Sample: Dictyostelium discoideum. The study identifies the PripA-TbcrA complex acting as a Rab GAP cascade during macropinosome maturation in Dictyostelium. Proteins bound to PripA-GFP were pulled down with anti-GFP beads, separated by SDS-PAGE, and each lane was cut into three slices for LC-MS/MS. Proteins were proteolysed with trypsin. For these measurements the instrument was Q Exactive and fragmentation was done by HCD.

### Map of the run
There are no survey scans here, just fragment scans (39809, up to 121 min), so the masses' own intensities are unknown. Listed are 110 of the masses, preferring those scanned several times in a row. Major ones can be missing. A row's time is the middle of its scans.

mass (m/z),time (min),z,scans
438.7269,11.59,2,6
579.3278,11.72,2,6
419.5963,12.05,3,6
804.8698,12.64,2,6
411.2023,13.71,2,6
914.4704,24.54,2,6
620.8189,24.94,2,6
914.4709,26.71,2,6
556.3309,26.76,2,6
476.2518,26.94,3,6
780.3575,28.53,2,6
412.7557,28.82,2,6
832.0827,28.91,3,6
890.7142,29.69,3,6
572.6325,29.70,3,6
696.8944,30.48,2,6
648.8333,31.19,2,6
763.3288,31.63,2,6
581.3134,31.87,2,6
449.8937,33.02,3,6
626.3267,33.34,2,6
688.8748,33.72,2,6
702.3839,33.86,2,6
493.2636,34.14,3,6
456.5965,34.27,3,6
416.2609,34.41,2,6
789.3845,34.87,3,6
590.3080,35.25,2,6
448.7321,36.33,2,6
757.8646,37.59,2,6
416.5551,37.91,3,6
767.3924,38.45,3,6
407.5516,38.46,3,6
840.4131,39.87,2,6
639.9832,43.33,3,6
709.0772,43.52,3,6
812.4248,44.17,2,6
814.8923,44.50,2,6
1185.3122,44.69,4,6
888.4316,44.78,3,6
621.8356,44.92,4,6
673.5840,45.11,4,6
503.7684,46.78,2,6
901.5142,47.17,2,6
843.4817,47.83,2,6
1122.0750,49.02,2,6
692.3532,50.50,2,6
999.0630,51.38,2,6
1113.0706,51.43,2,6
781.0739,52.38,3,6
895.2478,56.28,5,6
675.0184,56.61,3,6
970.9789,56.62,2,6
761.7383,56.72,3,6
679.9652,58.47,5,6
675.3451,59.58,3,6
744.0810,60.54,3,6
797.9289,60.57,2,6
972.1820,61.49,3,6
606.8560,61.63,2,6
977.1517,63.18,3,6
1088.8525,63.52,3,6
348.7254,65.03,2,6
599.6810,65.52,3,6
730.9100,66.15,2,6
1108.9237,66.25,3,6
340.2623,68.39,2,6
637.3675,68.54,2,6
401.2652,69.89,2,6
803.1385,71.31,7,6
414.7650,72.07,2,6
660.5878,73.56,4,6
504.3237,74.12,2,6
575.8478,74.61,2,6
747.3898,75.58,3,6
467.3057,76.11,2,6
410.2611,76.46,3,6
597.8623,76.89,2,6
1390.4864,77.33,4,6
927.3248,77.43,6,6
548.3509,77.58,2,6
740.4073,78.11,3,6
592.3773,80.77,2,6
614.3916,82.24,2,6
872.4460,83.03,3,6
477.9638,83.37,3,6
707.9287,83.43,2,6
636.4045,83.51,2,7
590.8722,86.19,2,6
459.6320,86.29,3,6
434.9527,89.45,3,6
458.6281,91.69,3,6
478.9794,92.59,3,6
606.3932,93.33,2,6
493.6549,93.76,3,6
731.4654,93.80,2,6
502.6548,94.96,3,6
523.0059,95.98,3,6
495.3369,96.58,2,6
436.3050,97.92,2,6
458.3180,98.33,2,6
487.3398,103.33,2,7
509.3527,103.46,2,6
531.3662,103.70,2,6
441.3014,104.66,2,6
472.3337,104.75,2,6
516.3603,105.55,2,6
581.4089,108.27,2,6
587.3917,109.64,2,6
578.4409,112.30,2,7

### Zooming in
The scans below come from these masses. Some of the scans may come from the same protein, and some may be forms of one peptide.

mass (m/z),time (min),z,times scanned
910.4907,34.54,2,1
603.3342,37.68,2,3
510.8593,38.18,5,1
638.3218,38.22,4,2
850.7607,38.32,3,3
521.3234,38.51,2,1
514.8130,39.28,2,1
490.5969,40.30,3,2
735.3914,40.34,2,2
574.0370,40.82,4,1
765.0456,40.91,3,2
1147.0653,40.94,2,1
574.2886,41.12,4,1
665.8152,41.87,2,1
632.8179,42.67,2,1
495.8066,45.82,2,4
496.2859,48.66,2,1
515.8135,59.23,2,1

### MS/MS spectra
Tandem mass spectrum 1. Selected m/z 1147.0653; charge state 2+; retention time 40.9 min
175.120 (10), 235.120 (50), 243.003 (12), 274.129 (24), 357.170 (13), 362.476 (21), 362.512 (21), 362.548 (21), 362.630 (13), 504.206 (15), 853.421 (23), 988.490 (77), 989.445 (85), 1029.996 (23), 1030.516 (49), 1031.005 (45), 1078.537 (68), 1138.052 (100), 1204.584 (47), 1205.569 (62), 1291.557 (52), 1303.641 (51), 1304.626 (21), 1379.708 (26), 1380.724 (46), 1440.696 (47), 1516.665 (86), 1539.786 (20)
Match: HPGSFDIVHVTDTAGHQFATR (90%)
Protein: Small ribosomal subunit protein eS4 (rps4, P51405)
Peak identities: 175.120 y1+, 988.490 y9+, 1204.584 y11+, 1303.641 y12+, 1440.696 y13+, 1539.786 y14+, 1029.996 y19++, 1078.537 y20++, 235.120 b2+, 853.421 b8+, 274.129 b3-H2O+, 1138.052 p-H2O++

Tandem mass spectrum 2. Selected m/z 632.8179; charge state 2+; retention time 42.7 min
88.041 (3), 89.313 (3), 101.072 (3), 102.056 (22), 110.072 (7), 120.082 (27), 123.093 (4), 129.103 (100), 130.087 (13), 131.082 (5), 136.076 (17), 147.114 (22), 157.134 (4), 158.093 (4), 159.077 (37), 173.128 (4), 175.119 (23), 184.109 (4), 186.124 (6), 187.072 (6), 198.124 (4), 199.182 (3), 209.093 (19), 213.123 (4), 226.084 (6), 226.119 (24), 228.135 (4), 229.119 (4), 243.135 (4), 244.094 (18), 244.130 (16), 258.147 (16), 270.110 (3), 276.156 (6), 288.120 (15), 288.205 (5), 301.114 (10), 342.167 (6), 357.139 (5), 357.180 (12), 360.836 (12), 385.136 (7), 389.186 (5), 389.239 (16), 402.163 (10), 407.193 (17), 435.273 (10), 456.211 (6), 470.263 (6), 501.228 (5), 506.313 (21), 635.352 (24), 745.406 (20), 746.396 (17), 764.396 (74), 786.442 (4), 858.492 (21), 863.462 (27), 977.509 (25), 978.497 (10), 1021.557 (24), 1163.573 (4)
Match: TGENVEEAFLR (99%)
Protein: Ras-related protein Rab-14 (rab14, P36410)
Peak identities: 175.119 y1+, 288.205 y2+, 435.273 y3+, 506.313 y4+, 635.352 y5+, 764.396 y6+, 863.462 y7+, 977.509 y8+, 1163.573 y10+, 159.077 b2+, 288.120 b3+, 402.163 b4+, 501.228 b5+, 158.093 y1-NH3+, 270.110 b3-H2O+, 385.136 b4-NH3+, 131.082 a2+, 301.114 int GEN, 102.056 imm E, 120.082 imm F
Looks chimeric with: DKYINELLEK (2+, m/z 632.85): 147.114 y1+, 244.130 b2+, 276.156 y2+, 389.239 y3+, 407.193 b3+, 858.492 y7+, 1021.557 y8+

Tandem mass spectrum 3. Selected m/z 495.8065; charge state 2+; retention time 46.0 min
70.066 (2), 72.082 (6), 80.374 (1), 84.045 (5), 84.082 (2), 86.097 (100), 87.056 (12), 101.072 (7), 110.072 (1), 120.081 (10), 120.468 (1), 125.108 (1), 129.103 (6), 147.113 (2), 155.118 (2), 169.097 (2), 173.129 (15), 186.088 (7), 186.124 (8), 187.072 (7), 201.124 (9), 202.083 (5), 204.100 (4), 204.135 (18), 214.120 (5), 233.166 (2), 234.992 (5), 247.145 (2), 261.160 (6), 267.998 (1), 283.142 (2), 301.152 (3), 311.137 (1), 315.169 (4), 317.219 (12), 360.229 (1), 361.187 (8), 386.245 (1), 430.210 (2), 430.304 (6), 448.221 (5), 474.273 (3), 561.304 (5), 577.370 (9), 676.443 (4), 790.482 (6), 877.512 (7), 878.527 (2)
Match: LSNVFIIGK (99%)
Protein: Small ribosomal subunit protein eS4 (rps4, P51405)
Peak identities: 147.113 y1+, 204.135 y2+, 317.219 y3+, 430.304 y4+, 577.370 y5+, 676.443 y6+, 790.482 y7+, 877.512 y8+, 201.124 b2+, 315.169 b3+, 561.304 b5+, 129.103 y1-H2O+, 186.124 y2-H2O+, 173.129 a2+, 202.083 int SN, 214.120 int NV, 233.166 int FI-CO, 247.145 int VF, 261.160 int FI, 283.142 int SNV-H2O, 301.152 int SNV, 360.229 int VFI, 361.187 int NVF, 448.221 int SNVF, 474.273 int NVFI, 72.082 imm V, 84.082 imm K-NH3, 86.097 imm L/I, 87.056 imm N, 120.081 imm F

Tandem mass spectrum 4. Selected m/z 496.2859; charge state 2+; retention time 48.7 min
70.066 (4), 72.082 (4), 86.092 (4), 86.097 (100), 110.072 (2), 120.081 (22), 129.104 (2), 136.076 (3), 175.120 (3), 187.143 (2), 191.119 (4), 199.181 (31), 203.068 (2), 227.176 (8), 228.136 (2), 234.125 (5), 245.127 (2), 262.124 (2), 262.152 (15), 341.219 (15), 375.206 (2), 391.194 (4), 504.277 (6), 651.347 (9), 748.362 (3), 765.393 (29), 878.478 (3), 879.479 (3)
Match: LINEIFSR (98%)
Protein: Uncharacterized protein (DDB_G0282695, Q54S30)
Peak identities: 175.120 y1+, 262.152 y2+, 651.347 y5+, 765.393 y6+, 878.478 y7+, 227.176 b2+, 341.219 b3+, 245.127 y2-NH3+, 748.362 y6-NH3+, 199.181 a2+, 228.136 int IN, 86.097 imm L/I, 120.081 imm F, 879.479 y7+ 13C

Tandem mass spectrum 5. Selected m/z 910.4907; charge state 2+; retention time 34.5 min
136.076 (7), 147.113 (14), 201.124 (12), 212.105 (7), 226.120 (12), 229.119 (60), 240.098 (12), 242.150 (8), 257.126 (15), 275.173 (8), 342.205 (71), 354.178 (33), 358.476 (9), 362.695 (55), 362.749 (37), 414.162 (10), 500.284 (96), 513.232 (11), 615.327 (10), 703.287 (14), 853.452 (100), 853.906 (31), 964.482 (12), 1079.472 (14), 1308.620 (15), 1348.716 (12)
Match: DILIQQQQPQQPQQK (90%)
Protein: Uncharacterized protein (DDB_G0282695, Q54S30)
Peak identities: 147.113 y1+, 275.173 y2+, 500.284 y4+, 853.452 y7+, 229.119 b2+, 342.205 b3+, 964.482 y8-NH3+, 201.124 a2+, 226.120 int QP, 242.150 int IQ, 257.126 int QQ, 354.178 int QQP
Looks chimeric with: NPSDVTKEEYNSFYK (2+, m/z 910.93): 212.105 b2+, 414.162 b4+, 513.232 b5+, 1079.472 y8+, 1308.620 y10+

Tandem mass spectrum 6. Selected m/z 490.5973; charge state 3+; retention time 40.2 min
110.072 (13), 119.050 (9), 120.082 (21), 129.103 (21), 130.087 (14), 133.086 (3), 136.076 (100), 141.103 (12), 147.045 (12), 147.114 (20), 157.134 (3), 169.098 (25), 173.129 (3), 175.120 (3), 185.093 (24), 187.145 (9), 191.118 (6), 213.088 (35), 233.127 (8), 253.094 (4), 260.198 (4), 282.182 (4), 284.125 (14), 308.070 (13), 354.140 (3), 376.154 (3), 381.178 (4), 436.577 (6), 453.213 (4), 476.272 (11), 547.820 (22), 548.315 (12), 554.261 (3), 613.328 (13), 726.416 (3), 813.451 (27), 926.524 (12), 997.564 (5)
Match: YPDPAISIHDTIK (99%)
Protein: Small ribosomal subunit protein eS4 (rps4, P51405)
Peak identities: 147.114 y1+, 260.198 y2+, 476.272 y4+, 613.328 y5+, 726.416 y6+, 813.451 y7+, 926.524 y8+, 997.564 y9+, 547.820 y10++, 376.154 b3+, 129.103 y1-H2O+, 130.087 y1-NH3+, 233.127 a2+, 141.103 int PA-CO, 169.098 int PA, 185.093 int PD-CO, 213.088 int PD, 253.094 int HD, 282.182 int PAI, 284.125 int DPA, 354.140 int HDT, 381.178 int PDPA, 453.213 int SIHD, 110.072 imm H, 136.076 imm Y

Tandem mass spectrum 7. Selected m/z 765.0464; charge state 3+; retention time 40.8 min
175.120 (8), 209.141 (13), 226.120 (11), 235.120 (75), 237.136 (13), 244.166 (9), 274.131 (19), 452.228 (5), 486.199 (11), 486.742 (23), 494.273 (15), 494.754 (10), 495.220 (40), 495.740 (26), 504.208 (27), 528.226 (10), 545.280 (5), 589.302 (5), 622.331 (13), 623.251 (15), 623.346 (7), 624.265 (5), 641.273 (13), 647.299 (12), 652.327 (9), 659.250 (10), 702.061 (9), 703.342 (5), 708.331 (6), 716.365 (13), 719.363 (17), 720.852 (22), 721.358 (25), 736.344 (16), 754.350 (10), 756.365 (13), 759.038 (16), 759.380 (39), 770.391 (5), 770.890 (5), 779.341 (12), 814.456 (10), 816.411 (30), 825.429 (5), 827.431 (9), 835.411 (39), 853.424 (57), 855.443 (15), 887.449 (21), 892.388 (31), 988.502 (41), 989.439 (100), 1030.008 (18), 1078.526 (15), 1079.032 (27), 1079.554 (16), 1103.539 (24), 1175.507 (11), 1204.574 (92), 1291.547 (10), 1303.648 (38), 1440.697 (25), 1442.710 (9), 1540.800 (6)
Same neutral mass as scan 1, in a different charge state and at about the same time. Recurring here: that scan's b8+, y1+, y9+, y11+, y12+, y13+, y19++ and y20++.
Match: HPGSFDIVHVTDTAGHQFATR (99%)
Protein: Small ribosomal subunit protein eS4 (rps4, P51405)
Peak identities: 175.120 y1+, 494.273 y4+, 622.331 y5+, 759.380 y6+, 816.411 y7+, 887.449 y8+, 988.502 y9+, 494.754 y9++, 1103.539 y10+, 1204.574 y11+, 1303.648 y12+, 652.327 y12++, 1440.697 y13+, 720.852 y13++, 770.391 y14++, 1030.008 y19++, 1078.526 y20++, 719.363 y20+++, 235.120 b2+, 641.273 b6+, 754.350 b7+, 853.424 b8+, 495.740 b9++, 545.280 b10++, 274.131 b3-H2O+, 623.251 b6-H2O+, 736.344 b7-H2O+, 835.411 b8-H2O+, 486.742 b9-H2O++, 825.429 a8+, 759.038 p-H2O+++, 209.141 int VH-CO, 237.136 int VH, 504.208 int PGSFD, 721.358 y13++ 13C, 770.890 y14++ 13C, 1079.032 y20++ 13C
Looks chimeric with: LYQEGGMPQGGGMPGGMSNDSPK (3+, m/z 765.67): 244.166 y2+, 647.299 y6+, 779.341 b7+, 892.388 y9+, 989.439 y10+, 1291.547 y14+

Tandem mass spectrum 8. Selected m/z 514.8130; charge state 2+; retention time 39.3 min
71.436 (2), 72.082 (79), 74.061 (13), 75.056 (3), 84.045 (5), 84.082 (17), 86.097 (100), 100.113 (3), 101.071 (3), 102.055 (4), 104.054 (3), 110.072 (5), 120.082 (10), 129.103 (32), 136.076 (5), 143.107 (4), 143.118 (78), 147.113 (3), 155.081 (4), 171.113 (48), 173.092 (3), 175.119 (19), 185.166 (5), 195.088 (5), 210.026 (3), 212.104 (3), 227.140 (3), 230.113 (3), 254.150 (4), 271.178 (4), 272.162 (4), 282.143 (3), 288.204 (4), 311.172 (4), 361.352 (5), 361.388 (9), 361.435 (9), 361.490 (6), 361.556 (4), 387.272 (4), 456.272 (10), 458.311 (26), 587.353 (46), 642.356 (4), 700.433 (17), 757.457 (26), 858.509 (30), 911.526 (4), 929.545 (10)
Match: VATGIEAVIR (99%)
Protein: PA-phosphatase related-family protein DDB_G0284367 (DDB_G0284367, Q54PR7)
Peak identities: 175.119 y1+, 288.204 y2+, 387.272 y3+, 458.311 y4+, 587.353 y5+, 700.433 y6+, 757.457 y7+, 858.509 y8+, 929.545 y9+, 171.113 b2+, 272.162 b3+, 271.178 y2-NH3+, 911.526 y9-H2O+, 456.272 y9-H2O++, 254.150 b3-H2O+, 311.172 b4-H2O+, 143.118 a2+, 155.081 int AT-H2O, 173.092 int AT, 212.104 int ATG-H2O, 230.113 int ATG, 72.082 imm V, 74.061 imm T, 84.045 imm E-H2O, 86.097 imm L/I, 102.055 imm E

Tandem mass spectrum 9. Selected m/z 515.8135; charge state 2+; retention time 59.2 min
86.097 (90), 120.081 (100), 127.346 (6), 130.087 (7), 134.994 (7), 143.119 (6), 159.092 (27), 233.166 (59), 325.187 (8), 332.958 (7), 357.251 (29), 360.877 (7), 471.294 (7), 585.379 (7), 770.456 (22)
Match: FIWLNPLK (90%)
Protein: Regulator of chromosome condensation domain-containing protein (DDB_G0282575, Q54SA3)
Peak identities: 357.251 y3+, 471.294 y4+, 770.456 y6+, 130.087 y1-NH3+, 233.166 a2+, 325.187 int LNP, 86.097 imm L/I, 120.081 imm F, 159.092 imm W

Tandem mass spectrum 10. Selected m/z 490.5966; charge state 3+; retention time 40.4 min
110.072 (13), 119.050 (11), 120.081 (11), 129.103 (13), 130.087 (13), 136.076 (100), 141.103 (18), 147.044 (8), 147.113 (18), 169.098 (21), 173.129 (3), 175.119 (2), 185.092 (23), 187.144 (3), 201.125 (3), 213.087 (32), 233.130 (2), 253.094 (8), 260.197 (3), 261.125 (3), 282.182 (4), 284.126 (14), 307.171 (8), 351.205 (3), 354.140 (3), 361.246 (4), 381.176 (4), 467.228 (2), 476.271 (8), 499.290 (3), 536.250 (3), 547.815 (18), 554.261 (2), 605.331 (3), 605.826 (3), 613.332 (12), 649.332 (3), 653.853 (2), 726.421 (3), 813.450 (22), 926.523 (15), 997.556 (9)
The same precursor as scan 6 and at about the same time. The peaks in common include scan 6's y2+, y4+, y5+, y6+, y7+, y8+, y9+ and y10++.
Match: YPDPAISIHDTIK (99%)
Protein: Small ribosomal subunit protein eS4 (rps4, P51405)
Peak identities: 147.113 y1+, 260.197 y2+, 361.246 y3+, 476.271 y4+, 613.332 y5+, 307.171 y5++, 726.421 y6+, 813.450 y7+, 926.523 y8+, 997.556 y9+, 499.290 y9++, 547.815 y10++, 605.331 y11++, 653.853 y12++, 261.125 b2+, 129.103 y1-H2O+, 130.087 y1-NH3+, 233.130 a2+, 141.103 int PA-CO, 169.098 int PA, 173.129 int IS-CO, 185.092 int PD-CO, 201.125 int IS, 213.087 int PD, 253.094 int HD, 282.182 int PAI, 284.126 int DPA, 354.140 int HDT, 381.176 int PDPA, 467.228 int IHDT, 110.072 imm H, 136.076 imm Y

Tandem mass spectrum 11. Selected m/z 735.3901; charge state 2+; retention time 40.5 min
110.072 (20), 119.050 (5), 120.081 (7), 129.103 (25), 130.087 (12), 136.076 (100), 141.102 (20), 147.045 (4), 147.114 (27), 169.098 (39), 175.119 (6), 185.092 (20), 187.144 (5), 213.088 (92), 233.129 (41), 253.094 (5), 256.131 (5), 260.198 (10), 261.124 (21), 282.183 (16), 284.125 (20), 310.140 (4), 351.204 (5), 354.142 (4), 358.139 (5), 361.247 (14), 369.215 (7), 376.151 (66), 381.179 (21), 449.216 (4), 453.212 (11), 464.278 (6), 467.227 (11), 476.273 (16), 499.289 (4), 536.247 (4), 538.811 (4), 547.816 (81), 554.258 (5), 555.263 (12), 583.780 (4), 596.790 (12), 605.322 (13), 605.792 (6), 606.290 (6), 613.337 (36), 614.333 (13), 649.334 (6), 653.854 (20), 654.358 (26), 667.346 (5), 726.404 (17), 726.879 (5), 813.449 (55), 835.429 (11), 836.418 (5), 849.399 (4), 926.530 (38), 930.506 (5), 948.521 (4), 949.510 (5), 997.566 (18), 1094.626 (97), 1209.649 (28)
Same neutral mass as scan 10, at another charge and at about the same time. The peaks in common include that scan's y5+, y7+, y8+, y9+, y9++, y10++, y11++ and y12++.
Match: YPDPAISIHDTIK (99%)
Protein: Small ribosomal subunit protein eS4 (rps4, P51405)
Peak identities: 147.114 y1+, 260.198 y2+, 361.247 y3+, 476.273 y4+, 613.337 y5+, 813.449 y7+, 926.530 y8+, 997.566 y9+, 499.289 y9++, 1094.626 y10+, 547.816 y10++, 1209.649 y11+, 605.322 y11++, 653.854 y12++, 261.124 b2+, 376.151 b3+, 555.263 b10++, 605.792 b11++, 129.103 y1-H2O+, 130.087 y1-NH3+, 538.811 y10-H2O++, 358.139 b3-H2O+, 596.790 b11-H2O++, 233.129 a2+, 726.879 p-NH3++, 141.102 int PA-CO, 169.098 int PA, 185.092 int PD-CO, 213.088 int PD, 253.094 int HD, 282.183 int PAI, 284.125 int DPA, 310.140 int PDP, 354.142 int HDT, 369.215 int PAIS, 381.179 int PDPA, 453.212 int SIHD, 467.227 int IHDT, 110.072 imm H, 136.076 imm Y, 606.290 b11++ 13C, 654.358 y12++ 13C

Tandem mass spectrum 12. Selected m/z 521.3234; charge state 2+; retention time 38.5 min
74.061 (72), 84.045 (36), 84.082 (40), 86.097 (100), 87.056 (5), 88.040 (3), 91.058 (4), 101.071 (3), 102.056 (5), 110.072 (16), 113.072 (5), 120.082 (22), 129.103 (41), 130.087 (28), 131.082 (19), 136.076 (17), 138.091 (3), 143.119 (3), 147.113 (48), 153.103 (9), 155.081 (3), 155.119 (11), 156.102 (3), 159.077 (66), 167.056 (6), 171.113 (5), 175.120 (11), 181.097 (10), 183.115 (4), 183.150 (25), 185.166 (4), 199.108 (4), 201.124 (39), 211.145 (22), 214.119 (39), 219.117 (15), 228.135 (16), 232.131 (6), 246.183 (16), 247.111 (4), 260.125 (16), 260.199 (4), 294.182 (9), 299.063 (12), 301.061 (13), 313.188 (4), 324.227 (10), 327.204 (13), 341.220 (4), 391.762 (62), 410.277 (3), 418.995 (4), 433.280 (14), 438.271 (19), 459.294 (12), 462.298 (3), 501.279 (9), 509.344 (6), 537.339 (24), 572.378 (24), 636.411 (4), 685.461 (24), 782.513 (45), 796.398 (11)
Match: TGTPLINVVK (99%)
Protein: Peptidase S53 domain-containing protein (DDB_G0290333, Q54G77)
Peak identities: 147.113 y1+, 246.183 y2+, 459.294 y4+, 572.378 y5+, 685.461 y6+, 782.513 y7+, 391.762 y7++, 159.077 b2+, 260.125 b3+, 129.103 y1-H2O+, 130.087 y1-NH3+, 433.280 y8-H2O++, 74.061 a1+, 131.082 a2+, 232.131 a3+, 171.113 int TP-CO, 181.097 int TP-H2O, 183.150 int PL-CO, 199.108 int TP, 211.145 int PL, 214.119 int NV, 228.135 int IN, 313.188 int NVV, 324.227 int PLI, 327.204 int INV, 341.220 int LIN, 438.271 int PLIN, 537.339 int PLINV, 636.411 int PLINVV, 84.082 imm K-NH3, 86.097 imm L/I, 87.056 imm N

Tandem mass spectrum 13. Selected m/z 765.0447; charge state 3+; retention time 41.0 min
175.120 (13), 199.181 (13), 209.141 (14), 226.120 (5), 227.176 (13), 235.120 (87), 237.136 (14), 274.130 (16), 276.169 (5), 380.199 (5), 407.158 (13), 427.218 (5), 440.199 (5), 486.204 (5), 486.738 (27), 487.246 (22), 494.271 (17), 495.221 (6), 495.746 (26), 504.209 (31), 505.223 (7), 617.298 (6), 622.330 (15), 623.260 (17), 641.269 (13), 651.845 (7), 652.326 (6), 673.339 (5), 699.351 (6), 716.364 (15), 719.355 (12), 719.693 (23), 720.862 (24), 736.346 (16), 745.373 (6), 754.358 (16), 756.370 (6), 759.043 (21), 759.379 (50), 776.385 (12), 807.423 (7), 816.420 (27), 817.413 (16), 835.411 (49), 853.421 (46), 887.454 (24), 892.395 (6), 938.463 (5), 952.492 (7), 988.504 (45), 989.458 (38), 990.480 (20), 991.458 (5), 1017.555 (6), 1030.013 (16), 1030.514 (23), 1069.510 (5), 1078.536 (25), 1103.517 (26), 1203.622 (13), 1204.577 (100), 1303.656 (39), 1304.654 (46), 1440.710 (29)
The same neutral mass as scan 1, in a different charge state and at about the same time. The peaks in common include that scan's b8+, y1+, y9+, y11+, y12+, y13+, y19++ and y20++.
Match: HPGSFDIVHVTDTAGHQFATR (99%)
Protein: Small ribosomal subunit protein eS4 (rps4, P51405)
Peak identities: 175.120 y1+, 276.169 y2+, 494.271 y4+, 622.330 y5+, 759.379 y6+, 380.199 y6++, 816.420 y7+, 887.454 y8+, 988.504 y9+, 1103.517 y10+, 1204.577 y11+, 1303.656 y12+, 652.326 y12++, 1440.710 y13+, 720.862 y13++, 1030.013 y19++, 1078.536 y20++, 719.355 y20+++, 235.120 b2+, 641.269 b6+, 754.358 b7+, 853.421 b8+, 427.218 b8++, 990.480 b9+, 495.746 b9++, 1069.510 y20-H2O++, 274.130 b3-H2O+, 623.260 b6-H2O+, 736.346 b7-H2O+, 835.411 b8-H2O+, 486.738 b9-H2O++, 759.043 p-H2O+++, 209.141 int VH-CO, 237.136 int VH, 407.158 int GSFD, 504.209 int PGSFD, 617.298 int PGSFDI, 719.693 y20+++ 13C, 1030.514 y19++ 13C, 1304.654 y12+ 13C

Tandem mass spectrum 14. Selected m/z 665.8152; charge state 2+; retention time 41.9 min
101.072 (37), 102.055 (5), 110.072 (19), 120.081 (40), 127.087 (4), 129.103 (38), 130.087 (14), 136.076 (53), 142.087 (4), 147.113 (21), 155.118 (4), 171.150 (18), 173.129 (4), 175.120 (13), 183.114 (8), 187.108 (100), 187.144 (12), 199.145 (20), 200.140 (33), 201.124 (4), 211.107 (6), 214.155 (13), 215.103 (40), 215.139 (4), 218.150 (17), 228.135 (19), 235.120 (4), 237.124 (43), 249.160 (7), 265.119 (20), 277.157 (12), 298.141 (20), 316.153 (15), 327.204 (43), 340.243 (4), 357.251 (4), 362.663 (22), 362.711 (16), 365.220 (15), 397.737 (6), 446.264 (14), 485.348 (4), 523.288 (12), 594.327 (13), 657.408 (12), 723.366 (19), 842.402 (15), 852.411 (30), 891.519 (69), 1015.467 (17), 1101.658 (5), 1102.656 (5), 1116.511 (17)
Match: DVTYEEASAFAK (99%)
Protein: Ras-related protein Rab-14 (rab14, P36410)
Peak identities: 147.113 y1+, 218.150 y2+, 365.220 y3+, 523.288 y5+, 594.327 y6+, 723.366 y7+, 852.411 y8+, 1015.467 y9+, 1116.511 y10+, 215.103 b2+, 316.153 b3+, 129.103 y1-H2O+, 130.087 y1-NH3+, 200.140 y2-H2O+, 201.124 y2-NH3+, 298.141 b3-H2O+, 187.108 a2+, 237.124 int TY-CO, 265.119 int TY, 102.055 imm E, 120.081 imm F, 136.076 imm Y

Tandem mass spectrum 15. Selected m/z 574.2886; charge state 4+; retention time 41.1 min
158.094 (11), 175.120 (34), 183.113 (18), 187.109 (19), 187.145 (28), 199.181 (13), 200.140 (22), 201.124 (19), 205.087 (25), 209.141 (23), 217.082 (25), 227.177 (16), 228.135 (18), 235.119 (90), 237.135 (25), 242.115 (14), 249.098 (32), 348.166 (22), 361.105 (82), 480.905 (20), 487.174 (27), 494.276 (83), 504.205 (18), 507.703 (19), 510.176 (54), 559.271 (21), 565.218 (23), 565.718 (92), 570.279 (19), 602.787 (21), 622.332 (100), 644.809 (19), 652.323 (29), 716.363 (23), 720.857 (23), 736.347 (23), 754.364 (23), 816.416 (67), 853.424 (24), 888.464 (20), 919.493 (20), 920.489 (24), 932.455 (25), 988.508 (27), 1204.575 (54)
Match: HPGSFDIVHVTDTAGHQFATR isolated at M+1 (99%)
Protein: Small ribosomal subunit protein eS4 (rps4, P51405)
Peak identities: 175.120 y1+, 494.276 y4+, 622.332 y5+, 816.416 y7+, 988.508 y9+, 1204.575 y11+, 602.787 y11++, 652.323 y12++, 720.857 y13++, 480.905 y13+++, 235.119 b2+, 754.364 b7+, 853.424 b8+, 158.094 y1-NH3+, 736.347 b7-H2O+, 183.113 int VT-H2O, 201.124 int VT, 209.141 int VH-CO, 217.082 int TD, 237.135 int VH, 242.115 int PGS

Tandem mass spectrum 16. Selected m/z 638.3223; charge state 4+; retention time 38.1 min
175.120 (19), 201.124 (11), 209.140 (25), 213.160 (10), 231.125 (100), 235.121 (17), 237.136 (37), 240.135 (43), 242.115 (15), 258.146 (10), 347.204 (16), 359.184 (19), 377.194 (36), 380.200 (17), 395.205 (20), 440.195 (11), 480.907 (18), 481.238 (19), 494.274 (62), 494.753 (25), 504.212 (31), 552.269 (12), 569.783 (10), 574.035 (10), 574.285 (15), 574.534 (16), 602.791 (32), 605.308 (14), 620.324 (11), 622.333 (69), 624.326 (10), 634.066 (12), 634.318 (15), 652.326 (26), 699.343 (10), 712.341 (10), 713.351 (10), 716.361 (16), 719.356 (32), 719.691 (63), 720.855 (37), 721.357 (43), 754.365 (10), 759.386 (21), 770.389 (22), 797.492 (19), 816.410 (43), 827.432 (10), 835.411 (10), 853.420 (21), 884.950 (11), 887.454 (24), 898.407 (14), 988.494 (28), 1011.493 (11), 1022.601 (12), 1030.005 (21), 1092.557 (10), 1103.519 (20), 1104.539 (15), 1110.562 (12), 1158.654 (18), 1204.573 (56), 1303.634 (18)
Against scan 7, this peptide measures about 257.14 Da heavier. Recurring here: that scan's y10+, y11+, y12+, y12++, y13++, y14++, y19++ and y20+++. Moved by the same mass: scan 7's b6+ to 898.407 (b8+ here), b7+ to 1011.493 (b9+ here), b8+ to 1110.562 (b10+ here).
Match: EKHPGSFDIVHVTDTAGHQFATR (99%)
Protein: Small ribosomal subunit protein eS4 (rps4, P51405)
Peak identities: 175.120 y1+, 347.204 y3+, 494.274 y4+, 622.333 y5+, 759.386 y6+, 380.200 y6++, 816.410 y7+, 887.454 y8+, 988.494 y9+, 494.753 y9++, 1103.519 y10+, 552.269 y10++, 1204.573 y11+, 602.791 y11++, 1303.634 y12+, 652.326 y12++, 720.855 y13++, 480.907 y13+++, 770.389 y14++, 1030.005 y19++, 719.356 y20+++, 574.035 y21++++, 258.146 b2+, 395.205 b3+, 898.407 b8+, 1011.493 b9+, 1110.562 b10+, 605.308 y5-NH3+, 712.341 y13-NH3++, 240.135 b2-H2O+, 377.194 b3-H2O+, 1092.557 b10-H2O+, 634.066 p-NH3++++, 201.124 int VT, 209.140 int VH-CO, 213.160 int IV, 235.121 int HP, 237.136 int VH, 242.115 int PGS, 504.212 int PGSFD, 481.238 y13+++ 13C, 574.285 y21++++ 13C, 574.534 y21++++ 13C2, 634.318 p-NH3++++ 13C, 719.691 y20+++ 13C, 721.357 y13++ 13C

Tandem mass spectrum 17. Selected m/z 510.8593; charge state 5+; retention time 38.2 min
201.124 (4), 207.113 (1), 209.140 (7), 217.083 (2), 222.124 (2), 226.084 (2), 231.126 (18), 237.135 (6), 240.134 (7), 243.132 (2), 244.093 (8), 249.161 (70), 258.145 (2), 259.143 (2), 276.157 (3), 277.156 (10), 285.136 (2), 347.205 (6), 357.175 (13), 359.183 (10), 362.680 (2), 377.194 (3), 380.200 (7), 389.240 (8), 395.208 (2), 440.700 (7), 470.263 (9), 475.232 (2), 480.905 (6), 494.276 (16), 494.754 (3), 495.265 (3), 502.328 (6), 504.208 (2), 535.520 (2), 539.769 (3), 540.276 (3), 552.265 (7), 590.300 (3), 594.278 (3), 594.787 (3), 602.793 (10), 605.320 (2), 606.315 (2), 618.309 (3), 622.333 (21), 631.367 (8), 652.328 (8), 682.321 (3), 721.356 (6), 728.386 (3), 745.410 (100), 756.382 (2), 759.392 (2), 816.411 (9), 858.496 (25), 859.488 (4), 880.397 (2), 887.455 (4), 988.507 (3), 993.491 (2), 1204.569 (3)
Same neutral mass as scan 16, at another charge and at about the same time. Shared peaks include that scan's y8+, y9+, y9++, y10++, y11+, y11++, y12++ and y13+++.
Match: EKHPGSFDIVHVTDTAGHQFATR (99%)
Protein: Small ribosomal subunit protein eS4 (rps4, P51405)
Peak identities: 347.205 y3+, 494.276 y4+, 622.333 y5+, 759.392 y6+, 380.200 y6++, 816.411 y7+, 887.455 y8+, 988.507 y9+, 494.754 y9++, 552.265 y10++, 1204.569 y11+, 602.793 y11++, 652.328 y12++, 480.905 y13+++, 258.145 b2+, 395.208 b3+, 259.143 y2-NH3+, 594.278 y11-NH3++, 240.134 b2-H2O+, 377.194 b3-H2O+, 475.232 b4-NH3+, 618.309 b6-H2O+, 880.397 b8-H2O+, 440.700 b8-H2O++, 993.491 b9-H2O+, 504.208 int PGSFD
Looks chimeric with: YINELLEK (2+, m/z 511.29): 276.157 y2+, 277.156 b2+, 389.240 y3+, 502.328 y4+, 631.367 y5+, 745.410 y6+, 858.496 y7+

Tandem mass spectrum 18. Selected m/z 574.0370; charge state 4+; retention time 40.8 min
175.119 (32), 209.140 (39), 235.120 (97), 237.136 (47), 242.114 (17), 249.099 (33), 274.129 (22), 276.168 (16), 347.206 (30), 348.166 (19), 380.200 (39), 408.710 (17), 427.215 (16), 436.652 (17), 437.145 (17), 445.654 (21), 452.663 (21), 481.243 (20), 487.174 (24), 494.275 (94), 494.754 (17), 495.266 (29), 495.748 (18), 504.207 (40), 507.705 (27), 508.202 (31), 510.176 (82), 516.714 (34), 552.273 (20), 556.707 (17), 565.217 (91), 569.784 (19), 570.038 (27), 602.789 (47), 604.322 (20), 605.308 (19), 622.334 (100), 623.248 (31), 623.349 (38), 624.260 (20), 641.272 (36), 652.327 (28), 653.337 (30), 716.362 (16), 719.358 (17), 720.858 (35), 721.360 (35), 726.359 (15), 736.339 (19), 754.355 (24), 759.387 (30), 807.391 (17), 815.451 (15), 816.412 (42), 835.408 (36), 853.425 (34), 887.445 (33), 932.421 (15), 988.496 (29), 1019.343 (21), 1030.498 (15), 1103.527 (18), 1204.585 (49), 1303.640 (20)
The same neutral mass as scan 7, in a different charge state and at about the same time. Shared peaks include scan 7's y9+, y9++, y10+, y11+, y12+, y12++, y13++ and y20+++.
Match: HPGSFDIVHVTDTAGHQFATR (99%)
Protein: Small ribosomal subunit protein eS4 (rps4, P51405)
Peak identities: 175.119 y1+, 276.168 y2+, 347.206 y3+, 494.275 y4+, 622.334 y5+, 759.387 y6+, 380.200 y6++, 816.412 y7+, 408.710 y7++, 887.445 y8+, 988.496 y9+, 494.754 y9++, 1103.527 y10+, 552.273 y10++, 1204.585 y11+, 602.789 y11++, 1303.640 y12+, 652.327 y12++, 720.858 y13++, 719.358 y20+++, 235.120 b2+, 641.272 b6+, 754.355 b7+, 853.425 b8+, 427.215 b8++, 495.748 b9++, 604.322 y5-H2O+, 605.308 y5-NH3+, 274.129 b3-H2O+, 736.339 b7-H2O+, 835.408 b8-H2O+, 726.359 a7+, 569.784 p-NH3++++, 209.140 int VH-CO, 237.136 int VH, 242.114 int PGS, 570.038 p-NH3++++ 13C, 721.360 y13++ 13C

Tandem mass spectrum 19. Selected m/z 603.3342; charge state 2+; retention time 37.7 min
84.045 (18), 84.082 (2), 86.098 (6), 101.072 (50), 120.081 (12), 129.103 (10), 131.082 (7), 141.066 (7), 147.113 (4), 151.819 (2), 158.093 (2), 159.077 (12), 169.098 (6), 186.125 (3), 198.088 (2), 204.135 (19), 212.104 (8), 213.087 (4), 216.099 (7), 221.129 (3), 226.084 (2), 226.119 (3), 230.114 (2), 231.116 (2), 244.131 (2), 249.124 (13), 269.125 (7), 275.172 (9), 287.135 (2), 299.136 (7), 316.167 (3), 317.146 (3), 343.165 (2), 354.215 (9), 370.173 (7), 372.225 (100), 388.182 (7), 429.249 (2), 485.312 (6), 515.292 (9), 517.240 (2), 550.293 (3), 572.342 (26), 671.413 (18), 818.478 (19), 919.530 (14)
Match: ASQTFVSLPAGK (99%)
Protein: Small ribosomal subunit protein eS4 (rps4, P51405)
Peak identities: 147.113 y1+, 204.135 y2+, 275.172 y3+, 372.225 y4+, 485.312 y5+, 572.342 y6+, 671.413 y7+, 818.478 y8+, 919.530 y9+, 159.077 b2+, 287.135 b3+, 388.182 b4+, 129.103 y1-H2O+, 186.125 y2-H2O+, 354.215 y4-H2O+, 515.292 y10-H2O++, 141.066 b2-H2O+, 269.125 b3-H2O+, 370.173 b4-H2O+, 517.240 b5-H2O+, 131.082 a2+, 169.098 int PA, 198.088 int SQ-H2O, 212.104 int QT-H2O, 216.099 int SQ, 221.129 int TF-CO, 226.119 int PAG, 230.114 int QT, 231.116 int TF-H2O, 249.124 int TF, 299.136 int SQT-H2O, 317.146 int SQT, 84.045 imm Q-NH3, 84.082 imm K-NH3, 86.098 imm L/I, 101.072 imm Q, 120.081 imm F

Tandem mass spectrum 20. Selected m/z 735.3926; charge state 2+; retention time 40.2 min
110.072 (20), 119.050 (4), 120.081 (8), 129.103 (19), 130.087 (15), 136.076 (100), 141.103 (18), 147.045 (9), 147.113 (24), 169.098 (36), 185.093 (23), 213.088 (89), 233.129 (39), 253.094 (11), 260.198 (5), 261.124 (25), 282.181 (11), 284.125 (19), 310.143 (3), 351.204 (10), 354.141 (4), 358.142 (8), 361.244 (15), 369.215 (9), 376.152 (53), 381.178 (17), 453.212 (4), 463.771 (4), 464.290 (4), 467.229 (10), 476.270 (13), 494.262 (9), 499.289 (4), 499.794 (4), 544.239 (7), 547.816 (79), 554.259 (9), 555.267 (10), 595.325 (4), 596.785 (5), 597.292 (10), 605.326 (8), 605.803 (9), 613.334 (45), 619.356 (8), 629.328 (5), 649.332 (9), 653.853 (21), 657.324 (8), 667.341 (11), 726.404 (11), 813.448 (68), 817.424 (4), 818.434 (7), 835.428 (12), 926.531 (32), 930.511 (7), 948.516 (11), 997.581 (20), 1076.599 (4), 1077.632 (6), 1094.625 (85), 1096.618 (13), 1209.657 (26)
Same neutral mass as scan 6, at another charge and at about the same time. Shared peaks include that scan's y2+, y4+, y5+, y6+, y7+, y8+, y9+ and y10++.
Match: YPDPAISIHDTIK (99%)
Protein: Small ribosomal subunit protein eS4 (rps4, P51405)
Peak identities: 147.113 y1+, 260.198 y2+, 361.244 y3+, 476.270 y4+, 613.334 y5+, 726.404 y6+, 813.448 y7+, 926.531 y8+, 463.771 y8++, 997.581 y9+, 499.289 y9++, 1094.625 y10+, 547.816 y10++, 1209.657 y11+, 605.326 y11++, 653.853 y12++, 261.124 b2+, 376.152 b3+, 544.239 b5+, 657.324 b6+, 555.267 b10++, 129.103 y1-H2O+, 130.087 y1-NH3+, 595.325 y5-H2O+, 1076.599 y10-H2O+, 358.142 b3-H2O+, 596.785 b11-H2O++, 233.129 a2+, 629.328 a6+, 141.103 int PA-CO, 169.098 int PA, 185.093 int PD-CO, 213.088 int PD, 253.094 int HD, 282.181 int PAI, 284.125 int DPA, 310.143 int PDP, 354.141 int HDT, 369.215 int PAIS, 381.178 int PDPA, 453.212 int SIHD, 467.229 int IHDT, 494.262 int PDPAI, 619.356 int PAISIH, 110.072 imm H, 136.076 imm Y, 499.794 y9++ 13C

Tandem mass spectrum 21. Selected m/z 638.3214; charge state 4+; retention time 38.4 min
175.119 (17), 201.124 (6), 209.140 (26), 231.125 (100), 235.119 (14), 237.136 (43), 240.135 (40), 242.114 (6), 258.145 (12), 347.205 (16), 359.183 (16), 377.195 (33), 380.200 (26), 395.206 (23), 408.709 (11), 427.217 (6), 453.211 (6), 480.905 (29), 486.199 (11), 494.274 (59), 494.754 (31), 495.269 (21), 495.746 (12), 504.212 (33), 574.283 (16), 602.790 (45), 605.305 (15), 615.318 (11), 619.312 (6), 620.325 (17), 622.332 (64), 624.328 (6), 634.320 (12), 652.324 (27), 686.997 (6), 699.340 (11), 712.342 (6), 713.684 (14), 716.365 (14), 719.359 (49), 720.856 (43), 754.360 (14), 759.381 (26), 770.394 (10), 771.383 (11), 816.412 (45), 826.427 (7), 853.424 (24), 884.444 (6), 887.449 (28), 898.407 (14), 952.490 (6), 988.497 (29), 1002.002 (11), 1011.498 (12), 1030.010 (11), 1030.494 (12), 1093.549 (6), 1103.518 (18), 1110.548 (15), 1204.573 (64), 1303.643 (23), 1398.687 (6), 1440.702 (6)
The same precursor as scan 16 and at about the same time. Shared peaks include that scan's y11++, y12+, y12++, y13++, y13+++, y14++, y19++ and y20+++.
Match: EKHPGSFDIVHVTDTAGHQFATR (99%)
Protein: Small ribosomal subunit protein eS4 (rps4, P51405)
Peak identities: 175.119 y1+, 347.205 y3+, 494.274 y4+, 622.332 y5+, 380.200 y6++, 816.412 y7+, 408.709 y7++, 887.449 y8+, 988.497 y9+, 494.754 y9++, 1103.518 y10+, 1204.573 y11+, 602.790 y11++, 1303.643 y12+, 652.324 y12++, 1440.702 y13+, 720.856 y13++, 480.905 y13+++, 770.394 y14++, 884.444 y16++, 1030.010 y19++, 719.359 y20+++, 258.145 b2+, 395.206 b3+, 898.407 b8+, 1011.498 b9+, 605.305 y5-NH3+, 712.342 y13-NH3++, 240.135 b2-H2O+, 377.195 b3-H2O+, 201.124 int VT, 209.140 int VH-CO, 235.119 int HP, 237.136 int VH, 242.114 int PGS, 453.211 int HVTD, 504.212 int PGSFD

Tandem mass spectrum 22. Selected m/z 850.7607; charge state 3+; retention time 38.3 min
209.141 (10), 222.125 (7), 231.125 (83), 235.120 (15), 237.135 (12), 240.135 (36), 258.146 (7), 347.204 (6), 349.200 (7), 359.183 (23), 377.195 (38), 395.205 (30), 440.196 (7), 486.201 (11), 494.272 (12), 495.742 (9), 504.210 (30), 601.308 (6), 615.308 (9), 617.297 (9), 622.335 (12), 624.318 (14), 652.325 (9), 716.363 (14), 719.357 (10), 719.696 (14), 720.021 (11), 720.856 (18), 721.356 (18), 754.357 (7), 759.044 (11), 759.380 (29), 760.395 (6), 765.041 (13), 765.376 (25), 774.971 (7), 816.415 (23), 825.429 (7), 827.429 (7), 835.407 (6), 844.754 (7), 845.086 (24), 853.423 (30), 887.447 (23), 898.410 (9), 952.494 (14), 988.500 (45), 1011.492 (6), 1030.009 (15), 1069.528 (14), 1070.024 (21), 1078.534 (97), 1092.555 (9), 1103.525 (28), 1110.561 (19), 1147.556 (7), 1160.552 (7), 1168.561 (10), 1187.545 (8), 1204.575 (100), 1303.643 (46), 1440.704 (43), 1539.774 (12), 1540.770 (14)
Same neutral mass as scan 17, at another charge and at about the same time. The peaks in common include scan 17's y3+, y4+, y5+, y7+, y8+, y9+, y11+ and y12++.
Match: EKHPGSFDIVHVTDTAGHQFATR (99%)
Protein: Small ribosomal subunit protein eS4 (rps4, P51405)
Peak identities: 347.204 y3+, 494.272 y4+, 622.335 y5+, 816.415 y7+, 887.447 y8+, 988.500 y9+, 1103.525 y10+, 1204.575 y11+, 1303.643 y12+, 652.325 y12++, 1440.704 y13+, 720.856 y13++, 1539.774 y14+, 1030.009 y19++, 1078.534 y20++, 719.357 y20+++, 765.041 y21+++, 258.146 b2+, 395.205 b3+, 898.410 b8+, 1011.492 b9+, 1110.561 b10+, 624.318 b11++, 1187.545 y11-NH3+, 1069.528 y20-H2O++, 1070.024 y20-NH3++, 240.135 b2-H2O+, 377.195 b3-H2O+, 765.376 b7-H2O+, 1092.555 b10-H2O+, 615.308 b11-H2O++, 844.754 p-H2O+++, 845.086 p-NH3+++, 209.141 int VH-CO, 235.120 int HP, 237.135 int VH, 504.210 int PGSFD, 617.297 int PGSFDI, 719.696 y20+++ 13C, 721.356 y13++ 13C, 1540.770 y14+ 13C

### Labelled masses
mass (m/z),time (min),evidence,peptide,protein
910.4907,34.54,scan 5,DILIQQQQPQQPQQK,Uncharacterized protein (Q54S30)
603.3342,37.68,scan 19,ASQTFVSLPAGK,rps4
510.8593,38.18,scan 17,EKHPGSFDIVHVTDTAGHQFATR,rps4
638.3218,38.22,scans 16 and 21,EKHPGSFDIVHVTDTAGHQFATR,rps4
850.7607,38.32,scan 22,EKHPGSFDIVHVTDTAGHQFATR,rps4
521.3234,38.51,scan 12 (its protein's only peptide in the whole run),TGTPLINVVK,Peptidase S53 domain-containing protein (Q54G77) (rests on one peptide)
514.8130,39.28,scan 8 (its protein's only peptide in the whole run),VATGIEAVIR,DDB_G0284367 (rests on one peptide)
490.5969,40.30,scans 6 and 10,YPDPAISIHDTIK,rps4
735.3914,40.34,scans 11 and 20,YPDPAISIHDTIK,rps4
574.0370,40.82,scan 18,HPGSFDIVHVTDTAGHQFATR,rps4
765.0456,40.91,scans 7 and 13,HPGSFDIVHVTDTAGHQFATR,rps4
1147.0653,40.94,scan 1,HPGSFDIVHVTDTAGHQFATR,rps4
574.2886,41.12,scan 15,HPGSFDIVHVTDTAGHQFATR isolated at M+1,rps4
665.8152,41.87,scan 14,DVTYEEASAFAK,rab14
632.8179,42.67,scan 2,TGENVEEAFLR,rab14
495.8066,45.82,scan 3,LSNVFIIGK,rps4
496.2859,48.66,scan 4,LINEIFSR,Uncharacterized protein (Q54S30)
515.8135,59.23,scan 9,FIWLNPLK,Regulator of chromosome condensation domain-containing protein (Q54SA3)

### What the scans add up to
- Scans 1, 3, 6, 7, 10, 11, 13, 15, 16, 17, 18, 19, 20, 21 and 22: 5 peptides of Small ribosomal subunit protein eS4 (rps4, P51405). These scans cover residues 149-161 and 199-242 of its 267 residues.
- Scans 2 and 14: 2 peptides of Ras-related protein Rab-14 (rab14, P36410). These scans cover residues 130-141 and 154-164 of its 206 residues.
- Scans 4 and 5: 2 peptides of Uncharacterized protein (DDB_G0282695, Q54S30). These scans cover residues 118-132 and 217-224 of its 652 residues.